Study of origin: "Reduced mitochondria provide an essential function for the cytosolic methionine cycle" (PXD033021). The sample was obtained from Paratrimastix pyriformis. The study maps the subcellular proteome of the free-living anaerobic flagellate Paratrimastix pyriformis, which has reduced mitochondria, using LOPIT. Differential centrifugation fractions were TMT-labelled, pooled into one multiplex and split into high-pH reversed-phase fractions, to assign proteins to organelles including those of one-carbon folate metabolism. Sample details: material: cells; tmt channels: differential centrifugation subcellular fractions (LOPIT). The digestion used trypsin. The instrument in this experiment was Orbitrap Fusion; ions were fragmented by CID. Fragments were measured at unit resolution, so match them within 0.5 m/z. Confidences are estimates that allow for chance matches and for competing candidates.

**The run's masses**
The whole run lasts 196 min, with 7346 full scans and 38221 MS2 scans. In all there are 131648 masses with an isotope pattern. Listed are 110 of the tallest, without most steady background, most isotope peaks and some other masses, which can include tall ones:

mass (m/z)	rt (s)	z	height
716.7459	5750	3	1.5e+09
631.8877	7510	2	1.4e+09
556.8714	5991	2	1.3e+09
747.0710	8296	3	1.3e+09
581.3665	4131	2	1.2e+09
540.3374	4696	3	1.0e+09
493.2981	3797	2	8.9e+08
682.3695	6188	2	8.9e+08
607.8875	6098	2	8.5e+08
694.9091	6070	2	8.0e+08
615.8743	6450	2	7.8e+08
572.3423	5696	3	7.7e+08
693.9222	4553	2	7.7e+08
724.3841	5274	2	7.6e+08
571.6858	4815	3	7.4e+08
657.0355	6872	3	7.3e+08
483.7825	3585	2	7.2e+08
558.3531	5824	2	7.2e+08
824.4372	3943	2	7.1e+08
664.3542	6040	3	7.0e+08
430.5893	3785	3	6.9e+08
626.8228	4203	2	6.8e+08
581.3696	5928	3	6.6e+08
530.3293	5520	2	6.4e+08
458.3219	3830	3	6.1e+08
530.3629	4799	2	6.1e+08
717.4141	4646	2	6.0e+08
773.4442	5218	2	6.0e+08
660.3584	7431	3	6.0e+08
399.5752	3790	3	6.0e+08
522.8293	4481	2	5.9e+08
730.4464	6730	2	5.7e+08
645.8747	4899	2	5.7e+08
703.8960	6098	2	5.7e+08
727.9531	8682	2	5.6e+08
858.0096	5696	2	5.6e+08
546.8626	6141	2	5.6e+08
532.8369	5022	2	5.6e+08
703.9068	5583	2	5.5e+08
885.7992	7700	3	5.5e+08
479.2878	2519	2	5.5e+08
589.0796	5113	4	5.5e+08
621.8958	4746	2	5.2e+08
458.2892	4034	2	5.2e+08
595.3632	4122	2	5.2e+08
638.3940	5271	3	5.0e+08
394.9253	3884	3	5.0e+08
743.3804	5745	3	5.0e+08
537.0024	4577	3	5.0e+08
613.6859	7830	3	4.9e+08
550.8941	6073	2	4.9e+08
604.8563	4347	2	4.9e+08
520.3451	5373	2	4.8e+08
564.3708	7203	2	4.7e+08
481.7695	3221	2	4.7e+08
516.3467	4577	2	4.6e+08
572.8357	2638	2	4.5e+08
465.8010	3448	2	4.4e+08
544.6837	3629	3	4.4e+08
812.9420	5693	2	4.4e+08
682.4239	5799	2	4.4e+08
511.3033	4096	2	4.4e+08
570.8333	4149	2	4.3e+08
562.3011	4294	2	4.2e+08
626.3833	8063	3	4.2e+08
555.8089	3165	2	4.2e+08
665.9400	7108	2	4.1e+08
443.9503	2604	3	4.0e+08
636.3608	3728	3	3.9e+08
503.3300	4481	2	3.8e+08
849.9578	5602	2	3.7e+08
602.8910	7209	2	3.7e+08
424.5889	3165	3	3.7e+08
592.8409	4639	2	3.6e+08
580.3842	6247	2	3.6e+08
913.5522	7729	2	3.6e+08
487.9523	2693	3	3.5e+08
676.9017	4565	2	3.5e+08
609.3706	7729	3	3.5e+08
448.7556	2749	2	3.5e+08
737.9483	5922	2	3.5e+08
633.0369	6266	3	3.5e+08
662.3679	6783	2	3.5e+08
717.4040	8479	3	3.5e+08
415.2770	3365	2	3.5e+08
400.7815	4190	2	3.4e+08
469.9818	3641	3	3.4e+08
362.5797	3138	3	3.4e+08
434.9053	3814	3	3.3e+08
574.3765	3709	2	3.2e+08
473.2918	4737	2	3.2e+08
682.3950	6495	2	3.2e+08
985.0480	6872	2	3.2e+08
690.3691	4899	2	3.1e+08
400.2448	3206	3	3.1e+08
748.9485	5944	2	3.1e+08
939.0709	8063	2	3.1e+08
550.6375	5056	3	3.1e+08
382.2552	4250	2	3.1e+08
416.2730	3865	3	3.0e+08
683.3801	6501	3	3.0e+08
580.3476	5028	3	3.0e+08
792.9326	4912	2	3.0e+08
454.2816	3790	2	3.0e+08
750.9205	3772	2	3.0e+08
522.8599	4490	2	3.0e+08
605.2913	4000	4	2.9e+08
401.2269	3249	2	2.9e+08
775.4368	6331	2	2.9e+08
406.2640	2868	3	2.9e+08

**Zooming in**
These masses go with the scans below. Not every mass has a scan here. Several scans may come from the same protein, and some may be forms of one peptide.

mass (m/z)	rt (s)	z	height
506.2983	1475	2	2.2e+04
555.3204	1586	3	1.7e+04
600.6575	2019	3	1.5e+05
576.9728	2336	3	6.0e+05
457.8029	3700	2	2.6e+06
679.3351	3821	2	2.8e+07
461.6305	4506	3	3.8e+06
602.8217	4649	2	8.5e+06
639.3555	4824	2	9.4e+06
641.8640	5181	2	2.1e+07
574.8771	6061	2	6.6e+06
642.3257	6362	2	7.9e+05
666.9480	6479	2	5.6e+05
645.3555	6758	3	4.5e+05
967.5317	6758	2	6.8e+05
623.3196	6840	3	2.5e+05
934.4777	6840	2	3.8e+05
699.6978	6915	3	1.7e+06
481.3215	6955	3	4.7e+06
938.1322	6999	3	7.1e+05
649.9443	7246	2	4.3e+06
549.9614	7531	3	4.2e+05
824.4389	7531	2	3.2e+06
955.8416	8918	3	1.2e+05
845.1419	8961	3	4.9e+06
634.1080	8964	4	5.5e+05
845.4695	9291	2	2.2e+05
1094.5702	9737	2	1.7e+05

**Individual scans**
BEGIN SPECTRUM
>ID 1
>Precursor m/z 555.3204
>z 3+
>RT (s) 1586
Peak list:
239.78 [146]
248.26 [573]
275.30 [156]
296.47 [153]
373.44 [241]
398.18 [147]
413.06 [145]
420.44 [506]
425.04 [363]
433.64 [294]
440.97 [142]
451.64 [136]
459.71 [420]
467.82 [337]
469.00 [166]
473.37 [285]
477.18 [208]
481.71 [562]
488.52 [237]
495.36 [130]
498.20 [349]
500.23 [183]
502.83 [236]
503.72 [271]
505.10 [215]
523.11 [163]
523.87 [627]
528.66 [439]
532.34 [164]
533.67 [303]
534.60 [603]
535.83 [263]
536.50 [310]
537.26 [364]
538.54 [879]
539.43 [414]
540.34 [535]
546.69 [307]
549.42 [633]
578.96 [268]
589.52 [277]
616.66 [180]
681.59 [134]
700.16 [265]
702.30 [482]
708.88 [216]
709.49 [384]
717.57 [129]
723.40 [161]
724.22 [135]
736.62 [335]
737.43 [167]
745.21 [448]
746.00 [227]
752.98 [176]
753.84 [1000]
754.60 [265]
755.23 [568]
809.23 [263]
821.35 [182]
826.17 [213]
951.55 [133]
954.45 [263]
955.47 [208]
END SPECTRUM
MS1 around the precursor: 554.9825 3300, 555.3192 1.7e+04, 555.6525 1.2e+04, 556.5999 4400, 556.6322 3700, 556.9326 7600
Peak labels: nothing assigned
Suggested sequence: unknown

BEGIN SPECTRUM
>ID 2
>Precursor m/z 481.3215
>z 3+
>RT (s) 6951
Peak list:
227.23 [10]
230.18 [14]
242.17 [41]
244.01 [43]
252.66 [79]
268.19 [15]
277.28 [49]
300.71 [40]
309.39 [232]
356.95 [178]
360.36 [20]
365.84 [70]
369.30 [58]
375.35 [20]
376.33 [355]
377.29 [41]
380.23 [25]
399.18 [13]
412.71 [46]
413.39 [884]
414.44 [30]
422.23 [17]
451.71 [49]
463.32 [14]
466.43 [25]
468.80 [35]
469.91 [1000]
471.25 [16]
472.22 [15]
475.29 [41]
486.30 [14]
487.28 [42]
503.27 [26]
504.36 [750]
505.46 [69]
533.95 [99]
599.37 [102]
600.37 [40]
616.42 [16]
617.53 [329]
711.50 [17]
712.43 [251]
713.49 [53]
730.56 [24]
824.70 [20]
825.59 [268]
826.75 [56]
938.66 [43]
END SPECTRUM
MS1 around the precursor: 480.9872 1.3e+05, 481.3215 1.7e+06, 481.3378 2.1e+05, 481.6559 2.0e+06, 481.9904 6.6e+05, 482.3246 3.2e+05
Peak labels:
376.33 → y(1) +K[TMT6plex]
504.36 → y(2) +Q
252.66 → y(2)++
617.53 → y(3) +L
309.39 → y(3)++
825.59 → b(6)
413.39 → b(6)++
938.66 → b(7) +L
469.91 → b(7)++
533.95 → b(8)++ +Q
599.37 → y(3)-H2O
377.29 → y(1) isotope
505.46 → y(2) isotope
600.37 → y(3)-H2O isotope
826.75 → b(6) isotope
Suggested sequence: [TMT6plex]-VVLNVALQK[TMT6plex] 0.75

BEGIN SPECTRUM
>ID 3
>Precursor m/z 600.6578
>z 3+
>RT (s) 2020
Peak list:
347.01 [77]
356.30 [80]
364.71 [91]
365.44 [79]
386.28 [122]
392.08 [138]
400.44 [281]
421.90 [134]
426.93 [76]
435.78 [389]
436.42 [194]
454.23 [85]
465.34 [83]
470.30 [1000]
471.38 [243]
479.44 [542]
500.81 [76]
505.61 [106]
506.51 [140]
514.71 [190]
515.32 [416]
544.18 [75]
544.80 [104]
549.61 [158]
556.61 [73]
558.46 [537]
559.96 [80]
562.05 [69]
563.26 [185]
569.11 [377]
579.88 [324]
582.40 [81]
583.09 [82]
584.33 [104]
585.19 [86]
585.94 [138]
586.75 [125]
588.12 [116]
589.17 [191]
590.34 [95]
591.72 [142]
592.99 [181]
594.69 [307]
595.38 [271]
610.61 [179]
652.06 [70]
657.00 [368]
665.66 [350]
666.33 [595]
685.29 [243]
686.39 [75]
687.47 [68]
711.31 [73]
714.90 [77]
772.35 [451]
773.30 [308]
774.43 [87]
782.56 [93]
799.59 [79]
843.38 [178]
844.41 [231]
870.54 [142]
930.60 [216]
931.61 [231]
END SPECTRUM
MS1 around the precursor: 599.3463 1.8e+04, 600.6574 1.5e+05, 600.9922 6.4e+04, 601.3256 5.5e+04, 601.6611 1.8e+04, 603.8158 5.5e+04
Peak labels:
470.30 → y(4)
685.29 → y(6) +SQ
772.35 → y(7) +S
843.38 → y(8) +A
930.60 → y(9) +S
386.28 → b(1) +[TMT6plex]-R
364.71 → b(5)++
799.59 → b(6) +A
400.44 → b(6)++
870.54 → b(7) +A
435.78 → b(7)++
479.44 → b(8)++ +S
514.71 → b(9)++ +A
558.46 → b(10)++ +S
666.33 → b(12)++ +SQ
711.31 → b(5)-NH3
594.69 → parent-H2O+++
471.38 → y(4) isotope
686.39 → y(6) isotope
Suggested sequence: [TMT6plex]-RPSSAAASASSQPPTR 0.99

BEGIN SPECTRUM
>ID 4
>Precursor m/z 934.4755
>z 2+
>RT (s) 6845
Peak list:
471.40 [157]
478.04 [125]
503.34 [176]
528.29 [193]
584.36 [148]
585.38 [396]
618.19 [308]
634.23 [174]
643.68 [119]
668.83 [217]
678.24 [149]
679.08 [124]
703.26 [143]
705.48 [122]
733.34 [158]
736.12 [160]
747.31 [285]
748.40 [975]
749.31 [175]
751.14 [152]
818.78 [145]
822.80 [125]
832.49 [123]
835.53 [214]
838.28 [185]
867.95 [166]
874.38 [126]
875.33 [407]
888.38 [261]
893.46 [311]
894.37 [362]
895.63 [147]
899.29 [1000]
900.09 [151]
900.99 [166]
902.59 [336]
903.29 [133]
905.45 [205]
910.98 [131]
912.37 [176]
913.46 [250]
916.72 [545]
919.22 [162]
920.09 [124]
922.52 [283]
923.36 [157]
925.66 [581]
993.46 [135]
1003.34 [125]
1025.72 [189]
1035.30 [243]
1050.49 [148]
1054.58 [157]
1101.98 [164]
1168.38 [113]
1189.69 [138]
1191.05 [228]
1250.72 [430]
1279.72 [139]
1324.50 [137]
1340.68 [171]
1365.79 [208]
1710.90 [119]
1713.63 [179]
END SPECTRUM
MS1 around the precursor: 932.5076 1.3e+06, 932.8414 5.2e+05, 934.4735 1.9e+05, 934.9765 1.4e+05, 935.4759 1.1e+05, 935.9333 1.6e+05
Peak labels:
875.33 → y(8)
1250.72 → y(11) +FVE
1365.79 → y(12) +D
503.34 → b(3) +[TMT6plex]-TGD
618.19 → b(4) +D
993.46 → b(7) +FVE
1050.49 → b(8) +G
585.38 → y(5)-H2O
747.31 → b(5)-H2O
925.66 → parent-H2O++
Suggested sequence: [TMT6plex]-TGDDFVEGSQAMLLR 0.90

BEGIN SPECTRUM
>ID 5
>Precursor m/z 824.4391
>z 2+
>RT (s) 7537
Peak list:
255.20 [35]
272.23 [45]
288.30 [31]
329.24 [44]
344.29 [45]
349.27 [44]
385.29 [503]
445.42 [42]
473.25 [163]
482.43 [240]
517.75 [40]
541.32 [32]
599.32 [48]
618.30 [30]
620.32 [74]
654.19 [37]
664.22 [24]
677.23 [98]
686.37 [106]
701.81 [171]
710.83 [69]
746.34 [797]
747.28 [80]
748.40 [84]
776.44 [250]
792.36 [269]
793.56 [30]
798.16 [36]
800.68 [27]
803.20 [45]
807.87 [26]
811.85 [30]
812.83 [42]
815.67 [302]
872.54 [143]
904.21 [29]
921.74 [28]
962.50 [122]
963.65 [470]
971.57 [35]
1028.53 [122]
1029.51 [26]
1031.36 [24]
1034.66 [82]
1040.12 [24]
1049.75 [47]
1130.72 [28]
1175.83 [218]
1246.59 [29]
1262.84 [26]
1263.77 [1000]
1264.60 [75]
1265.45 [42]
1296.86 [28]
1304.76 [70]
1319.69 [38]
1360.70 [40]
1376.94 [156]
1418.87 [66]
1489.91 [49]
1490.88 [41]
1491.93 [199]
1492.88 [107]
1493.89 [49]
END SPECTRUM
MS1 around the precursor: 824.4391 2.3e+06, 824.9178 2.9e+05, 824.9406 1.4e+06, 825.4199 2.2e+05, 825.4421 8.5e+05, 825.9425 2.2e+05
Peak labels:
272.23 → y(2) +PR
385.29 → y(3) +I
599.32 → y(5) +VD
686.37 → y(6) +S
872.54 → y(7) +W
971.57 → y(8) +V
1028.53 → y(9) +G
1175.83 → y(10) +F
1304.76 → y(11) +E
344.29 → b(1) +[TMT6plex]-N
473.25 → b(2) +E
620.32 → b(3) +F
677.23 → b(4) +G
776.44 → b(5) +V
962.50 → b(6) +W
1263.77 → b(9) +SVD
255.20 → y(2)-NH3
1130.72 → b(8)-H2O
1246.59 → b(9)-NH3
445.42 → a(2)
748.40 → a(5)
815.67 → parent-H2O++
1029.51 → y(9) isotope
1264.60 → b(9) isotope
Suggested sequence: [TMT6plex]-NEFGVWSVDIPR 0.99

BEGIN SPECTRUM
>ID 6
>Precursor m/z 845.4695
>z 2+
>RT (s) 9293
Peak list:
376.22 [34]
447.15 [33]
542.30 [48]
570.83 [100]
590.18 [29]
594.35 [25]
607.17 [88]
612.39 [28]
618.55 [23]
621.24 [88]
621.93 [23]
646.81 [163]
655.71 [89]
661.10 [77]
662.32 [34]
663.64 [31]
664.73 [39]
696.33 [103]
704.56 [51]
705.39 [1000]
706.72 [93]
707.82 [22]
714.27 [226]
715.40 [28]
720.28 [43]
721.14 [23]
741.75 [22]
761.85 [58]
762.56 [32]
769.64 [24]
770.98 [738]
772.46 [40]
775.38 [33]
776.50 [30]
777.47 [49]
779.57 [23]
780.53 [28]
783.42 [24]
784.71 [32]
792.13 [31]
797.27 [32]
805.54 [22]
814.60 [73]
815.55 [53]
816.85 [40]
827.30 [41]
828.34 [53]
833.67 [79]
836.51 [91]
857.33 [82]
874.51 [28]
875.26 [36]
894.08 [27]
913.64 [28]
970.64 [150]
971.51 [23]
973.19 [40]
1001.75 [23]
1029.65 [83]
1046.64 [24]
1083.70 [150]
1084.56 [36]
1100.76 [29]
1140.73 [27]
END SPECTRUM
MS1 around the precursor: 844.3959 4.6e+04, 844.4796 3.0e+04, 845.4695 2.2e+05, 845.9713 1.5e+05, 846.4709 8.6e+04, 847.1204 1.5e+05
Peak labels:
607.17 → y(6)
720.28 → y(7) +L
1029.65 → y(10) +PVL
1100.76 → y(11) +A
590.18 → b(4)
857.33 → b(7) +APV
970.64 → b(8) +L
1083.70 → b(9) +L
1140.73 → b(10) +G
376.22 → a(2)
836.51 → parent-H2O++
721.14 → y(7) isotope
971.51 → b(8) isotope
1084.56 → b(9) isotope
Suggested sequence: [TMT6plex]-SSGEAPVLLGTSVLM 0.90

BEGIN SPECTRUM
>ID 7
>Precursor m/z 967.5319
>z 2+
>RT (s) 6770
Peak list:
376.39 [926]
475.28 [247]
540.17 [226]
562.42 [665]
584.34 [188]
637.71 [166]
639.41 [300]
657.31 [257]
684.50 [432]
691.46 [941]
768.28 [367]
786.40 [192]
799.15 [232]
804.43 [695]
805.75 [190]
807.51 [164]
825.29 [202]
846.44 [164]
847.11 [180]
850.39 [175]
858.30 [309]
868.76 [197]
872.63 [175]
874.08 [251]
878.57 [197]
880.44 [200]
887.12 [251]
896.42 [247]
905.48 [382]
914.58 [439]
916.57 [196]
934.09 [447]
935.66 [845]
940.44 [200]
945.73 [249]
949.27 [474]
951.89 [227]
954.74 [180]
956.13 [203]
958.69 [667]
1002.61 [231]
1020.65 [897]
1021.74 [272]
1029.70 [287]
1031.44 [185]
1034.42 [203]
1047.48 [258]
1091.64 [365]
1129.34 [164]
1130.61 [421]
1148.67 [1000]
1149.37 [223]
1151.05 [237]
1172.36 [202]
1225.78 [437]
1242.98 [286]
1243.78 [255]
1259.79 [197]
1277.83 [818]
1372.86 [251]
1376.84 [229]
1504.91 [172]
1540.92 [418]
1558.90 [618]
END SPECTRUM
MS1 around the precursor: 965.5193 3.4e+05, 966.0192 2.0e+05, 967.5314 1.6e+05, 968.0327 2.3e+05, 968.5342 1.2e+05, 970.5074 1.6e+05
Peak labels:
376.39 → y(1) +K[TMT6plex]
475.28 → y(2) +V
562.42 → y(3) +S
691.46 → y(4) +E
804.43 → y(5) +I
905.48 → y(6) +T
1020.65 → y(7) +D
1091.64 → y(8) +A
1148.67 → y(9) +G
1277.83 → y(10) +E
1376.84 → y(11) +V
657.31 → b(6)
786.40 → b(7) +E
914.58 → b(9) +GA
1029.70 → b(10) +D
1130.61 → b(11) +T
1372.86 → b(13) +IE
1558.90 → b(15) +SV
1002.61 → y(7)-H2O
896.42 → b(9)-H2O
639.41 → b(6)-H2O or y(10)++
958.69 → parent-H2O++
1021.74 → y(7) isotope
Suggested sequence: TITLEVEGADTIESVK[TMT6plex] 0.99

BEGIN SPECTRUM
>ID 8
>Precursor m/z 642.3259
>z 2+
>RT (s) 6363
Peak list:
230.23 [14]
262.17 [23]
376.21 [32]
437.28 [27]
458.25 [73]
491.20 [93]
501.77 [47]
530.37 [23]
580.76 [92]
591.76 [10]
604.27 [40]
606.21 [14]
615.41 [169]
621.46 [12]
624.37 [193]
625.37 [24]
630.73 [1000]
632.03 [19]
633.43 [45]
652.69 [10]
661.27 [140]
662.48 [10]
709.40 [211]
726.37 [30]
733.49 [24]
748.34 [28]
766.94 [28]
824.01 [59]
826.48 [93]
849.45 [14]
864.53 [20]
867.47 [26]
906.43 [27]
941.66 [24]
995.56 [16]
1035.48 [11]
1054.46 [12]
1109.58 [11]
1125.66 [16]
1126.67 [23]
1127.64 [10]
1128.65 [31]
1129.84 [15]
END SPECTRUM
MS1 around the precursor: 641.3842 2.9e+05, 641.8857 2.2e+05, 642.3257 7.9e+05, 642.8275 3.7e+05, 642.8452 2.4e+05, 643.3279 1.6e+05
Peak labels:
826.48 → y(7)
941.66 → y(8) +D
458.25 → b(2) +[TMT6plex]-LD
733.49 → b(4) +FQ
864.53 → b(5) +M
995.56 → b(6) +M
1109.58 → b(8) +GG
661.27 → y(6)-H2O
633.43 → parent-H2O++
Suggested sequence: [TMT6plex]-LDFQMMGGR 0.90

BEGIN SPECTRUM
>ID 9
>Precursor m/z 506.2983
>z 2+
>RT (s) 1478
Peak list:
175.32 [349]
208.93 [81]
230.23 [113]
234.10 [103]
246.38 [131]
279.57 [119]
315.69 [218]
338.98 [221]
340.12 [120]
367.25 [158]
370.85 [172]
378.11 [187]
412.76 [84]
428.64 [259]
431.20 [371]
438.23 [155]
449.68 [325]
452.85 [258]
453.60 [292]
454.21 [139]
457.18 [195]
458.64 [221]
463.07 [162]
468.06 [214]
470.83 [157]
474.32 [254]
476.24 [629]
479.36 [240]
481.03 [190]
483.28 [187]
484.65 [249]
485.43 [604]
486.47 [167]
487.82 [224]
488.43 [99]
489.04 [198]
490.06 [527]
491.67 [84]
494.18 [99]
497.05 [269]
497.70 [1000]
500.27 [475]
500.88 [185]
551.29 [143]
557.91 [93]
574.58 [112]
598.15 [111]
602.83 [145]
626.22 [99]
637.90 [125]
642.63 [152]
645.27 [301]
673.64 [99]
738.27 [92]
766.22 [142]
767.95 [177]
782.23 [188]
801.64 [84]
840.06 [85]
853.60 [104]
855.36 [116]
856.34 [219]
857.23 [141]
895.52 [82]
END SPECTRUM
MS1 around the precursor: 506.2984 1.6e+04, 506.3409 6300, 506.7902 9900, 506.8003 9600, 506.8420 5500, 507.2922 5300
Peak labels:
175.32 → y(1) +R
645.27 → y(6)
367.25 → b(1) +[TMT6plex]-H
438.23 → b(2) +A
551.29 → b(3) +I
497.70 → parent-H2O++
Suggested sequence: [TMT6plex]-HAIQSAR 0.95

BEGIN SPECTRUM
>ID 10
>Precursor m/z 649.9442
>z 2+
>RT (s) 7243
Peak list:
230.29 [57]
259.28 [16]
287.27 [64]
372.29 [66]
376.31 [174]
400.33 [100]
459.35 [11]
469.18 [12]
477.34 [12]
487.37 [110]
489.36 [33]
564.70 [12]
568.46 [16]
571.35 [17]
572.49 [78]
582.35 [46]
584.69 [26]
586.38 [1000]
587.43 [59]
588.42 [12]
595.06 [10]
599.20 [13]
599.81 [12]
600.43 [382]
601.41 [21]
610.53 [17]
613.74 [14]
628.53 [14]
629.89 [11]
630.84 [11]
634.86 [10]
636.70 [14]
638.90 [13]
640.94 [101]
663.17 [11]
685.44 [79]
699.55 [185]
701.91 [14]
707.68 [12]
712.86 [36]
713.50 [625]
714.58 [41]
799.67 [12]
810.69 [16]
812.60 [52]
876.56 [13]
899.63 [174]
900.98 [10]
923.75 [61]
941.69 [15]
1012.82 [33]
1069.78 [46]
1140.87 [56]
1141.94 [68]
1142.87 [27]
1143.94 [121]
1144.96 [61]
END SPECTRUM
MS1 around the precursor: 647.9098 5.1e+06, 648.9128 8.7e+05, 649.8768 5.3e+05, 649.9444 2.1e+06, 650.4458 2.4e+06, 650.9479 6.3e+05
Peak labels:
376.31 → y(1) +K[TMT6plex]
489.36 → y(2) +L
586.38 → y(3) +P
699.55 → y(4) +I
812.60 → y(5) +L
899.63 → y(6) +S
1012.82 → y(7) +I
287.27 → b(1) +[TMT6plex]-G
400.33 → b(2) +I
487.37 → b(3) +S
600.43 → b(4) +L
713.50 → b(5) +I
923.75 → b(7) +PL
582.35 → b(4)-H2O
372.29 → a(2)
572.49 → a(4)
685.44 → a(5)
640.94 → parent-H2O++
587.43 → y(3) isotope
601.41 → b(4) isotope
714.58 → b(5) isotope
Suggested sequence: [TMT6plex]-GISLIPLK[TMT6plex] 0.99

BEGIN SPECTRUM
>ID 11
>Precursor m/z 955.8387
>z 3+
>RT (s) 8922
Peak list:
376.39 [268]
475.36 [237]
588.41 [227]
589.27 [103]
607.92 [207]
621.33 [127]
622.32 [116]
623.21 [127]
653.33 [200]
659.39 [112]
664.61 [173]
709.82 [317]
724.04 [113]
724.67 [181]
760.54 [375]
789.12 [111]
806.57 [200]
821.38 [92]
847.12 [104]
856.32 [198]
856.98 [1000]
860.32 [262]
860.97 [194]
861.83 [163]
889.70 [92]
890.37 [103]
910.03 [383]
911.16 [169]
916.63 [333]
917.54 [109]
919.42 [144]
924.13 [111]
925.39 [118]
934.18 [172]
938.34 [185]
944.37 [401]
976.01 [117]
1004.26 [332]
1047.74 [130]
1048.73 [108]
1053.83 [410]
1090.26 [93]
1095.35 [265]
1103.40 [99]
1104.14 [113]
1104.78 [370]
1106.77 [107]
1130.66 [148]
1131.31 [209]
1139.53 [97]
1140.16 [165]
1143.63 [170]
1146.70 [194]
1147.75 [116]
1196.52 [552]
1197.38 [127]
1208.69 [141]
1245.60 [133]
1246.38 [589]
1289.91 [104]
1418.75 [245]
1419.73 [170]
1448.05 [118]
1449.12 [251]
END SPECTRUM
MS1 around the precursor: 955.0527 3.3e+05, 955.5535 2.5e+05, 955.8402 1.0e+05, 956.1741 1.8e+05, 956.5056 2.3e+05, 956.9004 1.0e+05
Peak labels:
376.39 → y(1) +K[TMT6plex]
475.36 → y(2) +V
588.41 → y(3) +L
659.39 → y(4) +A
760.54 → y(5) +T
916.63 → y(7) +GV
1047.74 → y(8) +M
1146.70 → y(9) +V
724.67 → y(12)++ +PGF
653.33 → b(4)
1418.75 → b(10)
709.82 → b(10)++
860.32 → b(13)++ +PGF
910.03 → b(14)++ +V
1004.26 → b(16)++ +MG
1053.83 → b(17)++ +V
1104.14 → b(18)++ +T
1139.53 → b(19)++ +A
1196.52 → b(20)++ +L
1245.60 → b(21)++ +V
1130.66 → b(19)-H2O++
589.27 → y(3) isotope
917.54 → y(7) isotope
1048.73 → y(8) isotope
1147.75 → y(9) isotope
1419.73 → b(10) isotope
Suggested sequence: [TMT6plex]-HNATQC[Carbamidomethyl]GFC[Carbamidomethyl]LPGFVMGVTALVK[TMT6plex] 0.99

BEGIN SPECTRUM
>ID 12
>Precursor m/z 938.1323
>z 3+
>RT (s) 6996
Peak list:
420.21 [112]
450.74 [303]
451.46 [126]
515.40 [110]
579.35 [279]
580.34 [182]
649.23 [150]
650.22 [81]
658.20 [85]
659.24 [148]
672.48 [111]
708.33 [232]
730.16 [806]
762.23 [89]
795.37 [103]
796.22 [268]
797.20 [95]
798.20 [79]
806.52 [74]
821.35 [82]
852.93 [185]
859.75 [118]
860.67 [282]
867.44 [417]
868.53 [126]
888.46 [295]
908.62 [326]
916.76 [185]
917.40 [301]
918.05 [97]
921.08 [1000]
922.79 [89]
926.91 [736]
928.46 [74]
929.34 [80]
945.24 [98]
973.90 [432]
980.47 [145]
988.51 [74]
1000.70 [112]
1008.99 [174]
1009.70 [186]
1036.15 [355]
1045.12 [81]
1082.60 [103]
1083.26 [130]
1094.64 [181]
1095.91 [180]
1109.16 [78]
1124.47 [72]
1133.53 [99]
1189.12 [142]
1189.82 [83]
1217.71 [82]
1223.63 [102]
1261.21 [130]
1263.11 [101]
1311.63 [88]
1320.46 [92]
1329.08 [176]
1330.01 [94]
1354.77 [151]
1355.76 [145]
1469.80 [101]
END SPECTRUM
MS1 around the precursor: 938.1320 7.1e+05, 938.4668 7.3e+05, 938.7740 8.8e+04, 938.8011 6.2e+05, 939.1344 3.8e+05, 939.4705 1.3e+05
Peak labels:
649.23 → y(5)
796.22 → y(6) +F
867.44 → y(7) +A
980.47 → y(8) +L
1094.64 → y(9) +N
1223.63 → y(10) +E
1354.77 → y(11) +M
1469.80 → y(12) +D
450.74 → b(4)++
515.40 → b(5)++ +E
579.35 → b(6)++ +Q
672.48 → b(7)++ +W
730.16 → b(8)++ +D
795.37 → b(9)++ +M
917.40 → b(11)++ +EN
973.90 → b(12)++ +L
1008.99 → b(13)++ +A
1082.60 → b(14)++ +F
1133.53 → b(15)++ +T
1263.11 → b(17)++ +MQ
1189.82 → b(16)-H2O++
650.22 → y(5) isotope
797.20 → y(6) isotope
868.53 → y(7) isotope
1355.76 → y(11) isotope
Suggested sequence: [TMT6plex]-K[TMT6plex]TPDEQWDMENLAFTMQNR 0.99

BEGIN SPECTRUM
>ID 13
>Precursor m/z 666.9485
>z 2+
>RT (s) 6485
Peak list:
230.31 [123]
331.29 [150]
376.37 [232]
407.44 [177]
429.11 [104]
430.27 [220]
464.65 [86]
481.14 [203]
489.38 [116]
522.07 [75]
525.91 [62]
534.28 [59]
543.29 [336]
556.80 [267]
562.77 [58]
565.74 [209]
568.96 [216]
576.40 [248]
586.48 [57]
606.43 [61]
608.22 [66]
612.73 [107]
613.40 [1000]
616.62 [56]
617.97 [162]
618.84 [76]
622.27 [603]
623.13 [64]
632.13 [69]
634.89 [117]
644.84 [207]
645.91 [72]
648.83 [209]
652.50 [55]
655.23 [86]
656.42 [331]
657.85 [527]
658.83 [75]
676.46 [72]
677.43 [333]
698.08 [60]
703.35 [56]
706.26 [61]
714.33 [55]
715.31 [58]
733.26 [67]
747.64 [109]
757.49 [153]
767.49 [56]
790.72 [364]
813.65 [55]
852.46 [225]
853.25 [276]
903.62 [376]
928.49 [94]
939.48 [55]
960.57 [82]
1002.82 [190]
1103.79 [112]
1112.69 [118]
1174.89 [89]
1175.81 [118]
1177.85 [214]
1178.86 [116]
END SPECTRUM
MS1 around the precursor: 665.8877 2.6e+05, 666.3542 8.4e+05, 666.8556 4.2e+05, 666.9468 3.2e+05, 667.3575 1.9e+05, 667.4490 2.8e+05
Peak labels:
376.37 → y(1) +K[TMT6plex]
489.38 → y(2) +L
576.40 → y(3) +S
677.43 → y(4) +T
790.72 → y(5) +L
903.62 → y(6) +L
1002.82 → y(7) +V
331.29 → b(1) +[TMT6plex]-T
430.27 → b(2) +V
543.29 → b(3) +L
656.42 → b(4) +L
757.49 → b(5) +T
939.48 → b(7)-H2O
657.85 → parent-H2O++
Suggested sequence: [TMT6plex]-TVLLTSLK[TMT6plex] 0.99

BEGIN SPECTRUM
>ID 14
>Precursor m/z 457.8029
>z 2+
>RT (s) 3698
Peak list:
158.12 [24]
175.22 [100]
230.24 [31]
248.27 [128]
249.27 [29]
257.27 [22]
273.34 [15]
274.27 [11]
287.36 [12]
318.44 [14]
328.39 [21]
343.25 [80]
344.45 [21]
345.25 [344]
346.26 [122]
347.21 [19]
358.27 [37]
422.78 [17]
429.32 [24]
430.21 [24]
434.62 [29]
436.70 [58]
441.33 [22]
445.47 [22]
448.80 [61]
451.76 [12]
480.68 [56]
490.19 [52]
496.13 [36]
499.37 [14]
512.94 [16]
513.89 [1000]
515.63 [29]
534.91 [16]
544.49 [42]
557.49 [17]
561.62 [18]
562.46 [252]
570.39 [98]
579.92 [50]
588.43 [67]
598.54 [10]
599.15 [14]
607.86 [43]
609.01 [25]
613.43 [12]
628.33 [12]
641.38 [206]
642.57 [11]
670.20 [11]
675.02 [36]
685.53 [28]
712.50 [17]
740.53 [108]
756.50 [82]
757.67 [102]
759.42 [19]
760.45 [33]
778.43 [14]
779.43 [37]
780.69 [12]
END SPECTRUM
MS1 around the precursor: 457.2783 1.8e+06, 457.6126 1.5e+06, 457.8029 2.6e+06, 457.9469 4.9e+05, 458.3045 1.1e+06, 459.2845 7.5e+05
Peak labels:
175.22 → y(1) +R
345.25 → y(3) +AV
358.27 → b(2) +[TMT6plex]-GA
570.39 → b(4) +VL
641.38 → b(5) +A
740.53 → b(6) +V
158.12 → y(1)-NH3
257.27 → y(2)-NH3
441.33 → y(4)-NH3
429.32 → a(3)
448.80 → parent-H2O++
642.57 → b(5) isotope
Suggested sequence: [TMT6plex]-GAVLAVR 0.65

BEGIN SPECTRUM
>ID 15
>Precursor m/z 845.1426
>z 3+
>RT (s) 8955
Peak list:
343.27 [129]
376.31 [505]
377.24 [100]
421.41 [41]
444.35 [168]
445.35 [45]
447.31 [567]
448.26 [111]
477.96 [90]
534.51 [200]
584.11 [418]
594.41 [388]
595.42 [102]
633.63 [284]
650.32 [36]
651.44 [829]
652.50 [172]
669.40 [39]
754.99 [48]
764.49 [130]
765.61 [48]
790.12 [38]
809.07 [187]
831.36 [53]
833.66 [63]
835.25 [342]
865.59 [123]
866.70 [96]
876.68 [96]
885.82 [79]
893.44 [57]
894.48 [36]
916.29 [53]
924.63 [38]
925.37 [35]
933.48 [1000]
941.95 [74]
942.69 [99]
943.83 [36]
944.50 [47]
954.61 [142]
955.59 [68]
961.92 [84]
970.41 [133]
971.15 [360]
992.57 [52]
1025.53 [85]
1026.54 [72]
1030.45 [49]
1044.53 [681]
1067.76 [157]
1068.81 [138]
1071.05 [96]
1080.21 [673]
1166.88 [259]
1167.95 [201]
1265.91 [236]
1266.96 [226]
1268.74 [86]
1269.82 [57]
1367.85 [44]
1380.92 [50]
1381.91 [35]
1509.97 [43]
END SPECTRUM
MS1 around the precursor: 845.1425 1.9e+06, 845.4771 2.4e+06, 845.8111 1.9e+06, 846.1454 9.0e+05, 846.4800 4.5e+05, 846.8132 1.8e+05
Peak labels:
376.31 → y(1) +K[TMT6plex]
447.31 → y(2) +A
594.41 → y(3) +F
651.44 → y(4) +G
764.49 → y(5) +L
865.59 → y(6) +T
1025.53 → y(7) +C[Carbamidomethyl]
1268.74 → y(9) +DQ
1367.85 → y(10) +V
933.48 → y(15)++
343.27 → b(1) +[TMT6plex]-L
444.35 → b(2) +T
669.40 → b(5) +PGA
954.61 → b(8) +DGL
477.96 → b(8)++
1067.76 → b(9) +L
534.51 → b(9)++
1166.88 → b(10) +V
584.11 → b(10)++
1265.91 → b(11) +V
633.63 → b(11)++
1380.92 → b(12) +D
754.99 → b(13)++ +Q
835.25 → b(14)++ +C[Carbamidomethyl]
970.41 → b(17)++ +TLG
1044.53 → b(18)++ +F
876.68 → b(15)-H2O++
377.24 → y(1) isotope
445.35 → b(2) isotope
448.26 → y(2) isotope
595.42 → y(3) isotope
652.50 → y(4) isotope
765.61 → y(5) isotope
955.59 → b(8) isotope
1167.95 → b(10) isotope
1266.96 → b(11) isotope
1269.82 → y(9) isotope
1381.91 → b(12) isotope
Suggested sequence: [TMT6plex]-LTPGADGLLVVDQC[Carbamidomethyl]TLGFAK[TMT6plex] 0.99

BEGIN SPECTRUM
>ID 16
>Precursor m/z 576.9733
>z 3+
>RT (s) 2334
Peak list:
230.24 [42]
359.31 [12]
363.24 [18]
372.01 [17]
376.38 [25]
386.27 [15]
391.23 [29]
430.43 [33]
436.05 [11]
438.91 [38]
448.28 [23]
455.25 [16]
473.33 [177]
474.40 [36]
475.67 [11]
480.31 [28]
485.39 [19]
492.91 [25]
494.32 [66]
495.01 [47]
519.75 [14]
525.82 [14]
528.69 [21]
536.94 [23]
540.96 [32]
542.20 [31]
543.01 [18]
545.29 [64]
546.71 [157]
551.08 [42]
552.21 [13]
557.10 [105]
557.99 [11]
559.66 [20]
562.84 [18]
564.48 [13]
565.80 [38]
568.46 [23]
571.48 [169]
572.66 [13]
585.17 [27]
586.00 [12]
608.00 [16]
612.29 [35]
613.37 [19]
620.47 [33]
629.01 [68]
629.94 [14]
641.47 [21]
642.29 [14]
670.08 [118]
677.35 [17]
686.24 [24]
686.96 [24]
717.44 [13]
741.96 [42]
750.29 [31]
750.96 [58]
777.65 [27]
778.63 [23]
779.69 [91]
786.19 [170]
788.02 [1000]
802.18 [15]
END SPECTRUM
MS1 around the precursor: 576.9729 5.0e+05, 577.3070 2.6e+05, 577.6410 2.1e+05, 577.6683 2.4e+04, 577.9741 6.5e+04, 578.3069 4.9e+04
Peak labels: nothing assigned
Suggested sequence: none found

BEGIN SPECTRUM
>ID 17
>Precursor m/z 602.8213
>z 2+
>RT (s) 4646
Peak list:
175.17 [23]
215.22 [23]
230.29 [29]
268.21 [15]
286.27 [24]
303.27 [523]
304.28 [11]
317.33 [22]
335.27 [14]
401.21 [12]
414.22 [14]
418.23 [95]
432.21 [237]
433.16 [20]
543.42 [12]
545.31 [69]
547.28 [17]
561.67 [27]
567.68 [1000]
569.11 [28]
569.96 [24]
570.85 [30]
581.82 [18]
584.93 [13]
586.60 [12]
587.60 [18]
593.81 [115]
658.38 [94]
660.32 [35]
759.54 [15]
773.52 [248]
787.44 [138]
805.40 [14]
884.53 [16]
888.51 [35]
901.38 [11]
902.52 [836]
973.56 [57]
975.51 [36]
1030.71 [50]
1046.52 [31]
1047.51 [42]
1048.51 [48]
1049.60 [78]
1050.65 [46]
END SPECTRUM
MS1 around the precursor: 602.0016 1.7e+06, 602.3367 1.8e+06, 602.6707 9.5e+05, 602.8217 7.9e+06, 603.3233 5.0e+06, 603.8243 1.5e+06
Peak labels:
175.17 → y(1) +R
303.27 → y(3) +AG
418.23 → y(4) +D
660.32 → y(6) +LE
773.52 → y(7) +L
888.51 → y(8) +D
317.33 → b(1) +[TMT6plex]-S
432.21 → b(2) +D
545.31 → b(3) +L
658.38 → b(4) +L
787.44 → b(5) +E
902.52 → b(6) +D
973.56 → b(7) +A
1030.71 → b(8) +G
215.22 → y(2)-NH3
286.27 → y(3)-NH3
414.22 → b(2)-H2O
884.53 → b(6)-H2O
593.81 → parent-H2O++
433.16 → b(2) isotope
Suggested sequence: [TMT6plex]-SDLLEDAGR 0.99

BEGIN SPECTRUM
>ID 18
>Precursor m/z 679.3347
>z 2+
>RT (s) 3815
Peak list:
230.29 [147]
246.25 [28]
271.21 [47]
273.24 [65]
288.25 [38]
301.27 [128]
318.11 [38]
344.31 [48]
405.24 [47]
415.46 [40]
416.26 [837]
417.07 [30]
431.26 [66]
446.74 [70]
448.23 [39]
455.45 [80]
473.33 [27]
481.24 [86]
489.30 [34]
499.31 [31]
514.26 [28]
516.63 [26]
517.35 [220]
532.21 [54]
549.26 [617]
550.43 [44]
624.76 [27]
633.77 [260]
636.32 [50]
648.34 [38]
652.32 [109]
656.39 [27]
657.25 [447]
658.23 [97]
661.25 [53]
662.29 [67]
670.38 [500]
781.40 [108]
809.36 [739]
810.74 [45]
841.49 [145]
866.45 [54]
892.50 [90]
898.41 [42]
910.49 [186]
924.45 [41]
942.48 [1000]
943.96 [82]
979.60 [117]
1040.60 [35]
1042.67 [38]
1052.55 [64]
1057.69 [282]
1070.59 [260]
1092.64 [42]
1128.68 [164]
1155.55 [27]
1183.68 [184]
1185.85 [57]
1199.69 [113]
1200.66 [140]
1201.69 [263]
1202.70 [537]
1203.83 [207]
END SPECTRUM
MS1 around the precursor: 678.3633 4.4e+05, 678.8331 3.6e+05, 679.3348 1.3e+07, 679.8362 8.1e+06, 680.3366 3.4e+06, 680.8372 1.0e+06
Peak labels:
288.25 → y(2) +LR
448.23 → y(3) +C[Carbamidomethyl]
549.26 → y(4) +T
841.49 → y(6) +YE
942.48 → y(7) +T
1057.69 → y(8) +D
301.27 → b(1) +[TMT6plex]-A
416.26 → b(2) +D
517.35 → b(3) +T
809.36 → b(5) +YE
910.49 → b(6) +T
1070.59 → b(7) +C[Carbamidomethyl]
1183.68 → b(8) +L
271.21 → y(2)-NH3
431.26 → y(3)-NH3
924.45 → y(7)-H2O
499.31 → b(3)-H2O
662.29 → b(4)-H2O
892.50 → b(6)-H2O
1052.55 → b(7)-H2O
273.24 → a(1)
489.30 → a(3)
781.40 → a(5)
670.38 → parent-H2O++
417.07 → b(2) isotope
550.43 → y(4) isotope
Suggested sequence: [TMT6plex]-ADTYETC[Carbamidomethyl]LR 0.99

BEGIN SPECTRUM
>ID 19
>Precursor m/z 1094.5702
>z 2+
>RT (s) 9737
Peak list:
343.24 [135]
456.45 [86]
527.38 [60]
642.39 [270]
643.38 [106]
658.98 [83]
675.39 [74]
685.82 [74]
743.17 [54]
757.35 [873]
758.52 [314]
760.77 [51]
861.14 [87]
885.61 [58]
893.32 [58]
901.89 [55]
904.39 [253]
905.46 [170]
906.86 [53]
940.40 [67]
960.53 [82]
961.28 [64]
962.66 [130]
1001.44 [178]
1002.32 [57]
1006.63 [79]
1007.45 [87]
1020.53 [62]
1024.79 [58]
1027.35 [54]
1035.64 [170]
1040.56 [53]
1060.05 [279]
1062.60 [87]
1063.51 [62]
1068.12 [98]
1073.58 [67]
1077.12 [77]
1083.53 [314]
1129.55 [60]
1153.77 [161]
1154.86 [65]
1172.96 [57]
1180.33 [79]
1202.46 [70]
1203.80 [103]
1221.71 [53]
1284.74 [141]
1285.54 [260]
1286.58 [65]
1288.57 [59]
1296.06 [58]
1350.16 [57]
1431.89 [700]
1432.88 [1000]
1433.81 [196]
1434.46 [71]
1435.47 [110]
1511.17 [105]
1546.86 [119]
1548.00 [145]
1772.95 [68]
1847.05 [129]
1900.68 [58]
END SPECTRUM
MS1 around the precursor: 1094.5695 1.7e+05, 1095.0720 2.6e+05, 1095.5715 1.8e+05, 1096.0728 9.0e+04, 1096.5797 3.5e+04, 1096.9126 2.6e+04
Peak labels:
904.39 → y(7)
1035.64 → y(8) +M
1431.89 → y(11) +PWL
1546.86 → y(12) +D
343.24 → b(1) +[TMT6plex]-I
456.45 → b(2) +I
527.38 → b(3) +A
642.39 → b(4) +D
757.35 → b(5) +D
1040.56 → b(7) +PW
1153.77 → b(8) +L
1284.74 → b(9) +M
658.98 → y(10)-H2O++
758.52 → b(5) isotope
905.46 → y(7) isotope
1154.86 → b(8) isotope
Suggested sequence: [TMT6plex]-IIADDPWLMPFQDEIR 0.99

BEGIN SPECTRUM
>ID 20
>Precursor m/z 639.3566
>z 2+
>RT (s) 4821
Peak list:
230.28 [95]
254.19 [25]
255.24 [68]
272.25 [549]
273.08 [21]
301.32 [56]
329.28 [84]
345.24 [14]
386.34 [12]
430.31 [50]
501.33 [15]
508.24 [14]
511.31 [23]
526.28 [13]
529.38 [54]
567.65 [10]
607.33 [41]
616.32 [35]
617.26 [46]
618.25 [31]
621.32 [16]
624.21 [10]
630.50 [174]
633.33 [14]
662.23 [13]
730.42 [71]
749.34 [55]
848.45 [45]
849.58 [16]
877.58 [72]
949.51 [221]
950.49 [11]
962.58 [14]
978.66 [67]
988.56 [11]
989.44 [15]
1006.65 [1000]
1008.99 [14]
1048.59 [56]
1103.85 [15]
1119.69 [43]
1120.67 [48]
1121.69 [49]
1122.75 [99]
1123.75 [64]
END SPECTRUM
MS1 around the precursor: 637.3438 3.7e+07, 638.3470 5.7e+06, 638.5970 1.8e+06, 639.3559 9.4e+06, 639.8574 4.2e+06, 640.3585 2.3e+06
Peak labels:
272.25 → y(2) +PR
749.34 → y(6)
848.45 → y(7) +V
949.51 → y(8) +T
329.28 → b(1) +[TMT6plex]-V
430.31 → b(2) +T
529.38 → b(3) +V
616.32 → b(4) +S
730.42 → b(5) +N
877.58 → b(6) +F
1006.65 → b(7) +E
254.19 → y(2)-H2O
255.24 → y(2)-NH3
511.31 → b(3)-H2O
988.56 → b(7)-H2O
301.32 → a(1)
978.66 → a(7)
630.50 → parent-H2O++
950.49 → y(8) isotope
Suggested sequence: [TMT6plex]-VTVSNFEPR 0.99

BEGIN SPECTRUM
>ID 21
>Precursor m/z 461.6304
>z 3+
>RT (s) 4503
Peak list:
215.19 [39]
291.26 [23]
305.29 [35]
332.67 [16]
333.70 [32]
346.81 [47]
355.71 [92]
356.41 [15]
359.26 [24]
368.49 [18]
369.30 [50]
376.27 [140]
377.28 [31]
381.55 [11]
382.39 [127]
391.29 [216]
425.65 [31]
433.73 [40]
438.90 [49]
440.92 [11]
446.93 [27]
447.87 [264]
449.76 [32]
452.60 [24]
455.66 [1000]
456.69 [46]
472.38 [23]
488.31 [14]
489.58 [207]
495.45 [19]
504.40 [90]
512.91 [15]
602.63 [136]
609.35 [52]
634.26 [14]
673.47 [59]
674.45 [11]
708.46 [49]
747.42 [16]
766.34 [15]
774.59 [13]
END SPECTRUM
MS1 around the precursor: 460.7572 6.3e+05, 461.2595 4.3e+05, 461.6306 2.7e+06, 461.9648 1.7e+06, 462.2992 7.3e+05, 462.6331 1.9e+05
Peak labels:
376.27 → y(1) +K[TMT6plex]
489.58 → y(2) +L
602.63 → y(3) +L
673.47 → y(4) +A
774.59 → y(5) +T
609.35 → b(3) +[TMT6plex]-ELH
305.29 → b(3)++
355.71 → b(4)++ +T
391.29 → b(5)++ +A
447.87 → b(6)++ +L
346.81 → b(4)-H2O++
382.39 → b(5)-H2O++
438.90 → b(6)-H2O++
455.66 → parent-H2O+++
377.28 → y(1) isotope
674.45 → y(4) isotope
Suggested sequence: [TMT6plex]-ELHTALLK[TMT6plex] 0.99

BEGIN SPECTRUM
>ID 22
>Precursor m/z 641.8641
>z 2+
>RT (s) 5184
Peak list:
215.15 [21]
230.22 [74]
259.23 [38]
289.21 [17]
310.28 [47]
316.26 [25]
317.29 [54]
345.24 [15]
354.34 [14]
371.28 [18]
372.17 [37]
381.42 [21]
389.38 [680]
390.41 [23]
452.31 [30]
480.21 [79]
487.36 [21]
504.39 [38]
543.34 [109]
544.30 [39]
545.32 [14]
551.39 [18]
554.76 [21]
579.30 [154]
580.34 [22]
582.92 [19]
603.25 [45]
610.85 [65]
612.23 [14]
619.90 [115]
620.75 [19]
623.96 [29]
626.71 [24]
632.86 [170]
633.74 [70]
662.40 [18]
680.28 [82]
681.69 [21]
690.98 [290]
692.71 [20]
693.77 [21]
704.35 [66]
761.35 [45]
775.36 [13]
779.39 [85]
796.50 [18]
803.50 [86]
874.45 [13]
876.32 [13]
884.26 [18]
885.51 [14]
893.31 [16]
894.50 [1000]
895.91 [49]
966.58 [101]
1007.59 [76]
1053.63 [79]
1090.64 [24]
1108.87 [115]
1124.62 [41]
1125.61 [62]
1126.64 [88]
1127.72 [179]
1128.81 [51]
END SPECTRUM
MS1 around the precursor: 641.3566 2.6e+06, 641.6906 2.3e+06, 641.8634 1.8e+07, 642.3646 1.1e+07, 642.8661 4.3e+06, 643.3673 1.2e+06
Peak labels:
389.38 → y(3) +LTR
504.39 → y(4) +D
603.25 → y(5) +V
704.35 → y(6) +T
803.50 → y(7) +V
966.58 → y(8) +Y
317.29 → b(1) +[TMT6plex]-S
480.21 → b(2) +Y
579.30 → b(3) +V
680.28 → b(4) +T
779.39 → b(5) +V
894.50 → b(6) +D
1007.59 → b(7) +L
1108.87 → b(8) +T
259.23 → y(2)-NH3
372.17 → y(3)-NH3
487.36 → y(4)-NH3
761.35 → b(5)-H2O
1090.64 → b(8)-H2O
452.31 → a(2)
632.86 → parent-H2O++
390.41 → y(3) isotope
580.34 → b(3) isotope
Suggested sequence: [TMT6plex]-SYVTVDLTR 0.99

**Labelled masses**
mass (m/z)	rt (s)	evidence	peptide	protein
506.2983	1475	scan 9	[TMT6plex]-HAIQSAR	Xanthine dehydrogenase (A0ABQ8UI25)
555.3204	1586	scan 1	unassigned	-
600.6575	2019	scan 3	[TMT6plex]-RPSSAAASASSQPPTR	1,4-alpha-glucan branching enzyme (A0ABQ8UQU5)
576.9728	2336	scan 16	unassigned	-
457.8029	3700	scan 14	[TMT6plex]-GAVLAVR (uncertain)	Cadherin-like beta-sandwich-like domain-containing protein (A0ABQ8UBR7), if the peptide is right
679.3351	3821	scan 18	[TMT6plex]-ADTYETC[Carbamidomethyl]LR	COP9 signalosome complex subunit 1 (A0ABQ8UYC8)
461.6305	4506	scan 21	[TMT6plex]-ELHTALLK[TMT6plex]	Xanthine dehydrogenase (A0ABQ8UI25)
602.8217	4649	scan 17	[TMT6plex]-SDLLEDAGR	Xanthine dehydrogenase (A0ABQ8UI25)
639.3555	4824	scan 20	[TMT6plex]-VTVSNFEPR	Xanthine dehydrogenase (A0ABQ8UI25)
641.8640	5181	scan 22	[TMT6plex]-SYVTVDLTR	COP9 signalosome complex subunit 1 (A0ABQ8UYC8)
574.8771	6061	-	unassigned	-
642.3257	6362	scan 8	[TMT6plex]-LDFQMMGGR	Xanthine dehydrogenase (A0ABQ8UI25)
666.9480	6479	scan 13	[TMT6plex]-TVLLTSLK[TMT6plex]	Xanthine dehydrogenase (A0ABQ8UI25)
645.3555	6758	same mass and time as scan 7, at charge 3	TITLEVEGADTIESVK[TMT6plex]	Ubiquitin-60S ribosomal protein L40 (A0ABQ8UVH7)
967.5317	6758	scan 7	TITLEVEGADTIESVK[TMT6plex]	Ubiquitin-60S ribosomal protein L40 (A0ABQ8UVH7)
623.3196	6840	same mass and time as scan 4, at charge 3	[TMT6plex]-TGDDFVEGSQAMLLR	COP9 signalosome complex subunit 1 (A0ABQ8UYC8)
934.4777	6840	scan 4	[TMT6plex]-TGDDFVEGSQAMLLR	COP9 signalosome complex subunit 1 (A0ABQ8UYC8)
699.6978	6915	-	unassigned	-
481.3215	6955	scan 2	[TMT6plex]-VVLNVALQK[TMT6plex] (uncertain)	Cadherin-like beta-sandwich-like domain-containing protein (A0ABQ8UBR7), if the peptide is right
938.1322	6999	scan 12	[TMT6plex]-K[TMT6plex]TPDEQWDMENLAFTMQNR	1,4-alpha-glucan branching enzyme (A0ABQ8UQU5)
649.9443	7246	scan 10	[TMT6plex]-GISLIPLK[TMT6plex]	Xanthine dehydrogenase (A0ABQ8UI25)
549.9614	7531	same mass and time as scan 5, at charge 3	[TMT6plex]-NEFGVWSVDIPR	1,4-alpha-glucan branching enzyme (A0ABQ8UQU5)
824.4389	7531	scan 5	[TMT6plex]-NEFGVWSVDIPR	1,4-alpha-glucan branching enzyme (A0ABQ8UQU5)
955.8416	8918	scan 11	[TMT6plex]-HNATQC[Carbamidomethyl]GFC[Carbamidomethyl]LPGFVMGVTALVK[TMT6plex]	Xanthine dehydrogenase (A0ABQ8UI25)
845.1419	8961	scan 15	[TMT6plex]-LTPGADGLLVVDQC[Carbamidomethyl]TLGFAK[TMT6plex]	Xanthine dehydrogenase (A0ABQ8UI25)
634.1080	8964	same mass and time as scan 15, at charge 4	[TMT6plex]-LTPGADGLLVVDQC[Carbamidomethyl]TLGFAK[TMT6plex]	Xanthine dehydrogenase (A0ABQ8UI25)
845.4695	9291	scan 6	[TMT6plex]-SSGEAPVLLGTSVLM	Xanthine dehydrogenase (A0ABQ8UI25)
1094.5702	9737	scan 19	[TMT6plex]-IIADDPWLMPFQDEIR	1,4-alpha-glucan branching enzyme (A0ABQ8UQU5)

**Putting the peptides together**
- Scans 3, 5, 12 and 19: 4 peptides of 1,4-alpha-glucan branching enzyme (PAPYR_4113, A0ABQ8UQU5). These scans cover residues 51-66, 137-148, 468-486 and 2784-2799 of its 3527 residues.
- Scans 4, 18 and 22: 3 peptides of COP9 signalosome complex subunit 1 (PAPYR_805, A0ABQ8UYC8). These scans cover residues 12-20 and 65-88 of its 111 residues.
- Scans 6, 8, 9, 10, 11, 13, 15, 17, 20 and 21: 10 peptides of Xanthine dehydrogenase (PAPYR_7178, A0ABQ8UI25). These scans cover residues 13-21, 51-58, 106-127, 361-380, 786-794, 970-977, 1149-1157, 1211-1218, 1231-1245 and 1249-1255 of its 1290 residues.